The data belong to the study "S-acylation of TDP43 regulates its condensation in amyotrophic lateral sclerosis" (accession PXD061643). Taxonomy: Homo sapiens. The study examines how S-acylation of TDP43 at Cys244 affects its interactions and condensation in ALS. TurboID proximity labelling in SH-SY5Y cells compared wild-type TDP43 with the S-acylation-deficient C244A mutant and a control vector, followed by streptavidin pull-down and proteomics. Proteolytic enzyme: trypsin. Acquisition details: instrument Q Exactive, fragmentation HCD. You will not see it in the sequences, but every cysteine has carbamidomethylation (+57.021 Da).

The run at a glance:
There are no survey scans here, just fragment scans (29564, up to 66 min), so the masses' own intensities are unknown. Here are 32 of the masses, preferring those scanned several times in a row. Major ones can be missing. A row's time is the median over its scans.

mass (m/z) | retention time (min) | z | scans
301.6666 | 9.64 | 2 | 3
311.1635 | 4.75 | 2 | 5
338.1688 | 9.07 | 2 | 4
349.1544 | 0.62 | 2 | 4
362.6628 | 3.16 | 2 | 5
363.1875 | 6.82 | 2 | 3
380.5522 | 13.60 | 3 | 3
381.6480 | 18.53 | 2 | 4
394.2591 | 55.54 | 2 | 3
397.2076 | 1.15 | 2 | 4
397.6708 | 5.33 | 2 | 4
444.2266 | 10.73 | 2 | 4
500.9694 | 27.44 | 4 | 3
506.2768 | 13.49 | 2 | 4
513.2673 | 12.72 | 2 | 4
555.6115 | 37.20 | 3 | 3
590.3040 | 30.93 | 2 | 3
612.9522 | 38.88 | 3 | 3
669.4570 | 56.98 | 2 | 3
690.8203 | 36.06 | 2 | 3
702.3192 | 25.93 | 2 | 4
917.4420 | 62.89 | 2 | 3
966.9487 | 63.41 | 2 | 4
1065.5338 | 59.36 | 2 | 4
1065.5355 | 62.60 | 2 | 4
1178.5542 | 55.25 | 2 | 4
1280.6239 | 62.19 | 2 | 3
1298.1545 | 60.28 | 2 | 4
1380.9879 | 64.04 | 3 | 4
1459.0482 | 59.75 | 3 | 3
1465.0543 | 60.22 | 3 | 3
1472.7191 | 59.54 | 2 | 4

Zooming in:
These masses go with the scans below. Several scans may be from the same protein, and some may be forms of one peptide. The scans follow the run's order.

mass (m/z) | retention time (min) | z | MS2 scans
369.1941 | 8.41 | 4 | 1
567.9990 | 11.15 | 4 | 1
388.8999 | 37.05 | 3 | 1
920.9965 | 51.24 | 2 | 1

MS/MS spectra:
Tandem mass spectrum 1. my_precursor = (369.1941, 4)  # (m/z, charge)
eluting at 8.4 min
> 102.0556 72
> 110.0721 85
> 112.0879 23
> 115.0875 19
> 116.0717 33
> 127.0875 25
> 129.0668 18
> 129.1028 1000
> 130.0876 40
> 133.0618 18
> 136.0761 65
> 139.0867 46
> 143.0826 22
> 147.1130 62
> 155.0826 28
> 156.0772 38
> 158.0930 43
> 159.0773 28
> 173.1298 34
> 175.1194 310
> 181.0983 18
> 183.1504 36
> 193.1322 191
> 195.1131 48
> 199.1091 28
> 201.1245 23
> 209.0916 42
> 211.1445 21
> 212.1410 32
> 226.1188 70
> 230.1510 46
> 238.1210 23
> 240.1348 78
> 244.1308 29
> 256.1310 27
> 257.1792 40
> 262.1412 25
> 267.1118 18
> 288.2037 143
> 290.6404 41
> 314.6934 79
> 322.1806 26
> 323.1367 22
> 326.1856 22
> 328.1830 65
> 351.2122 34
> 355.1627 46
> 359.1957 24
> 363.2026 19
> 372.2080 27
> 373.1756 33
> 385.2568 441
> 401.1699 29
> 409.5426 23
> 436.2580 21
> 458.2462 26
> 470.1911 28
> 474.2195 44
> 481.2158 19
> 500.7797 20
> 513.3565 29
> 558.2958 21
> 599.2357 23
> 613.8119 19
Assignments: 175.1194 is y1 +R | 288.2037 is y2 +I | 385.2568 is y3 +P | 193.1322 is y3 2+ | 513.3565 is y4 +K | 257.1792 is y4 2+ | 314.6934 is y5 2+ +D | 372.2080 is y6 2+ +D | 436.2580 is y7 2+ +K | 500.7797 is y8 2+ +E | 558.2958 is y9 2+ +D | 458.2462 is y11 3+ +KE | 230.1510 is b2 +TK | 359.1957 is b3 +E | 474.2195 is b4 +D | 481.2158 is b8 2+ | 158.0930 is y1-NH3 | 363.2026 is y6-H2O 2+ | 613.8119 is y10-H2O 2+ | 212.1410 is b2-H2O | 355.1627 is internal-KED-H2O | 373.1756 is internal-KED | 102.0556 is immonium E | 112.0879 is immonium R-NH3
Best candidate: TKEDEKDDKPIR
Assignment confidence: confident, 99%
From: 26S proteasome regulatory subunit 7 (PSMC2, P35998)

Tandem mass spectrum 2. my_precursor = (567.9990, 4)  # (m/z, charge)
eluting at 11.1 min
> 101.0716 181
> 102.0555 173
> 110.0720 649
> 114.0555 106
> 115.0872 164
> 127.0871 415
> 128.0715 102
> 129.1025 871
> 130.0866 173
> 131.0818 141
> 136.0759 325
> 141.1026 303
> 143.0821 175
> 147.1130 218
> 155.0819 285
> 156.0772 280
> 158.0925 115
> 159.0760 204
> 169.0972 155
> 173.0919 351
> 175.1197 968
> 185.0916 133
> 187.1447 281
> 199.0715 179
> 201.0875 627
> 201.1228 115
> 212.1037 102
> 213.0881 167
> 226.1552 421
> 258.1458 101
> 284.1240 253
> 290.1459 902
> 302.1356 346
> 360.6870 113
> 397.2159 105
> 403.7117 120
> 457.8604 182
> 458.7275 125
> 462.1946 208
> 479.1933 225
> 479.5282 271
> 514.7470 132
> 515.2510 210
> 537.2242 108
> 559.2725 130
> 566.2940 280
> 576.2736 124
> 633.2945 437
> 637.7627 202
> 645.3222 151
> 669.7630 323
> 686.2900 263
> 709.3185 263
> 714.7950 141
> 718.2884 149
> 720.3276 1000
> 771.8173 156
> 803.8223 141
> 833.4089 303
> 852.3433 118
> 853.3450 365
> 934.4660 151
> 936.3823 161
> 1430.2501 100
Assignments: 175.1197 is y1 +R | 290.1459 is y2 +D | 462.1946 is y4 +GD | 853.3450 is y8 | 669.7630 is y13 2+ | 718.2884 is y14 2+ +P | 479.1933 is y14 3+ | 803.8223 is y17 2+ +GGG | 852.3433 is y18 2+ +P | 169.0972 is b2 +AP | 566.2940 is b6 | 360.6870 is b8 2+ +PG | 158.0925 is y1-NH3 | 936.3823 is y9-CH4SO | 637.7627 is y13-CH4SO 2+ | 686.2900 is y14-CH4SO 2+ | 771.8173 is y17-CH4SO 2+ | 514.7470 is b13-NH3 2+ | 141.1026 is a2 | 212.1037 is internal-GPG | 110.0720 is immonium H | 136.0759 is immonium Y | 479.5282 is y14 3+ iso1
Best candidate: APKPDGPGGGPGGSHM[+15.9949]GGNYGDDR
Assignment confidence: unlikely, 35%
From: RNA-binding protein FUS (FUS, P35637), if the peptide is right

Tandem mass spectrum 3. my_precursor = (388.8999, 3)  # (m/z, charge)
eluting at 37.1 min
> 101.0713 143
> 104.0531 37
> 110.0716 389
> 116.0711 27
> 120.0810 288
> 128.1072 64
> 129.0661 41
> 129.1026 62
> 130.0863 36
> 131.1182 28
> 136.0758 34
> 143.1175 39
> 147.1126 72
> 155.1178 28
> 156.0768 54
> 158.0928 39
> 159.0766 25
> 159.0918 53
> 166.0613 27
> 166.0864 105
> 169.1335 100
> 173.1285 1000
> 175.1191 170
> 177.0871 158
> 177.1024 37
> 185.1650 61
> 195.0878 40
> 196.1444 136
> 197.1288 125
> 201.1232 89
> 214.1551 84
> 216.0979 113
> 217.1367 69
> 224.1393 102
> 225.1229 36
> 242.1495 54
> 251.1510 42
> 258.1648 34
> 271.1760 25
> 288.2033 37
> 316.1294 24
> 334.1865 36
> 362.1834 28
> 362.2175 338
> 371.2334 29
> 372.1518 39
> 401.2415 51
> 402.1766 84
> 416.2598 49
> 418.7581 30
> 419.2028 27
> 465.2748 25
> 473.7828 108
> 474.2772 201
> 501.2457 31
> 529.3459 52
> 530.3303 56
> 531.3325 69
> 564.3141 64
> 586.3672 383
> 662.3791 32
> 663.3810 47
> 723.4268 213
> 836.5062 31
Assignments: 175.1191 is y1 +R | 288.2033 is y2 +L | 416.2598 is y3 +Q | 529.3459 is y4 +L | 586.3672 is y5 +G | 723.4268 is y6 +H | 362.2175 is y6 2+ | 836.5062 is y7 +L | 418.7581 is y7 2+ | 201.1232 is b2 +SL | 158.0928 is y1-NH3 | 271.1760 is y2-NH3 | 474.2772 is y8-NH3 2+ | 173.1285 is a2 | 195.0878 is internal-HG | 214.1551 is internal-LQ-CO | 242.1495 is internal-LQ | 251.1510 is internal-LH | 101.0713 is immonium Q | 110.0716 is immonium H
Best candidate: SLQLHGLQLR
Assignment confidence: confident, 99%
From: RNA cytosine C(5)-methyltransferase NSUN2 (NSUN2, Q08J23)

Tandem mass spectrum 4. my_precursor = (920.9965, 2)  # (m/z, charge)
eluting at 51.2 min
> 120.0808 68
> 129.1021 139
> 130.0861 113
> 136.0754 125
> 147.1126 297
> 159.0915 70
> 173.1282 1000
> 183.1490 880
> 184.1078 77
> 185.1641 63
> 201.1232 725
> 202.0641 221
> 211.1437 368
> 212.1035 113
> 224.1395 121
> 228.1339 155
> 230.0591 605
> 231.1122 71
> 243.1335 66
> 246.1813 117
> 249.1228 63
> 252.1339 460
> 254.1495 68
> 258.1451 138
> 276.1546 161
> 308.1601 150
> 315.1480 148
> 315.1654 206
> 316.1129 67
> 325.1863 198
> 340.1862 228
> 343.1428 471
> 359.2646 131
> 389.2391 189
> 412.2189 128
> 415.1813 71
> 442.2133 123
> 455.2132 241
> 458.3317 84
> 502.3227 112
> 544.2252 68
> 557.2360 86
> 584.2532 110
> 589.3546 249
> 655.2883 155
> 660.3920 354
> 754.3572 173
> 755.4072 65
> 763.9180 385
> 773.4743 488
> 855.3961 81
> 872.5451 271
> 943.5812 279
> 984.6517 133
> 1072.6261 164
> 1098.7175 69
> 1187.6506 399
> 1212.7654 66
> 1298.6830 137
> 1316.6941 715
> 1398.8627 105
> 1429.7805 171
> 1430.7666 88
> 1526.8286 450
Assignments: 147.1126 is y1 +K | 276.1546 is y2 +E | 389.2391 is y3 +L | 502.3227 is y4 +L | 589.3546 is y5 +S | 660.3920 is y6 +A | 773.4743 is y7 +I | 872.5451 is y8 +V | 943.5812 is y9 +A | 1072.6261 is y10 +E | 1187.6506 is y11 +D | 1316.6941 is y12 +E | 1429.7805 is y13 +I | 1526.8286 is y14 +P | 763.9180 is y14 2+ | 201.1232 is b2 +SL | 315.1654 is b3 +N | 412.2189 is b4 +P | 129.1021 is y1-H2O | 130.0861 is y1-NH3 | 258.1451 is y2-H2O | 1298.6830 is y12-H2O | 755.4072 is y14-NH3 2+ | 173.1282 is a2 | 183.1490 is internal-PI-CO | 184.1078 is internal-NP-CO | 211.1437 is internal-PI | 212.1035 is internal-NP | 228.1339 is internal-LN | 243.1335 is internal-IE | 316.1129 is internal-DEA | 325.1863 is internal-LNP | 340.1862 is internal-PIE | 415.1813 is internal-DEAV | 455.2132 is internal-PIED | 584.2532 is internal-PIEDE | 655.2883 is internal-PIEDEA
Best candidate: SLNPIEDEAVIASLLEK
Assignment confidence: confident, 99%
From: RNA cytosine C(5)-methyltransferase NSUN2 (NSUN2, Q08J23)

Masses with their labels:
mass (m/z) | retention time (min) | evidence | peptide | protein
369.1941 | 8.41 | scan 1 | TKEDEKDDKPIR | PSMC2
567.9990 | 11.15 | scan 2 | APKPDGPGGGPGGSHM[+15.9949]GGNYGDDR (only a guess) | FUS, if the peptide is right
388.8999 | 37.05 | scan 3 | SLQLHGLQLR | NSUN2
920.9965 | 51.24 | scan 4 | SLNPIEDEAVIASLLEK | NSUN2

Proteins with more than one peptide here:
- Scans 3 and 4: 2 peptides of RNA cytosine C(5)-methyltransferase NSUN2 (NSUN2, Q08J23). These scans cover residues 292-301 and 322-338 of its 767 residues.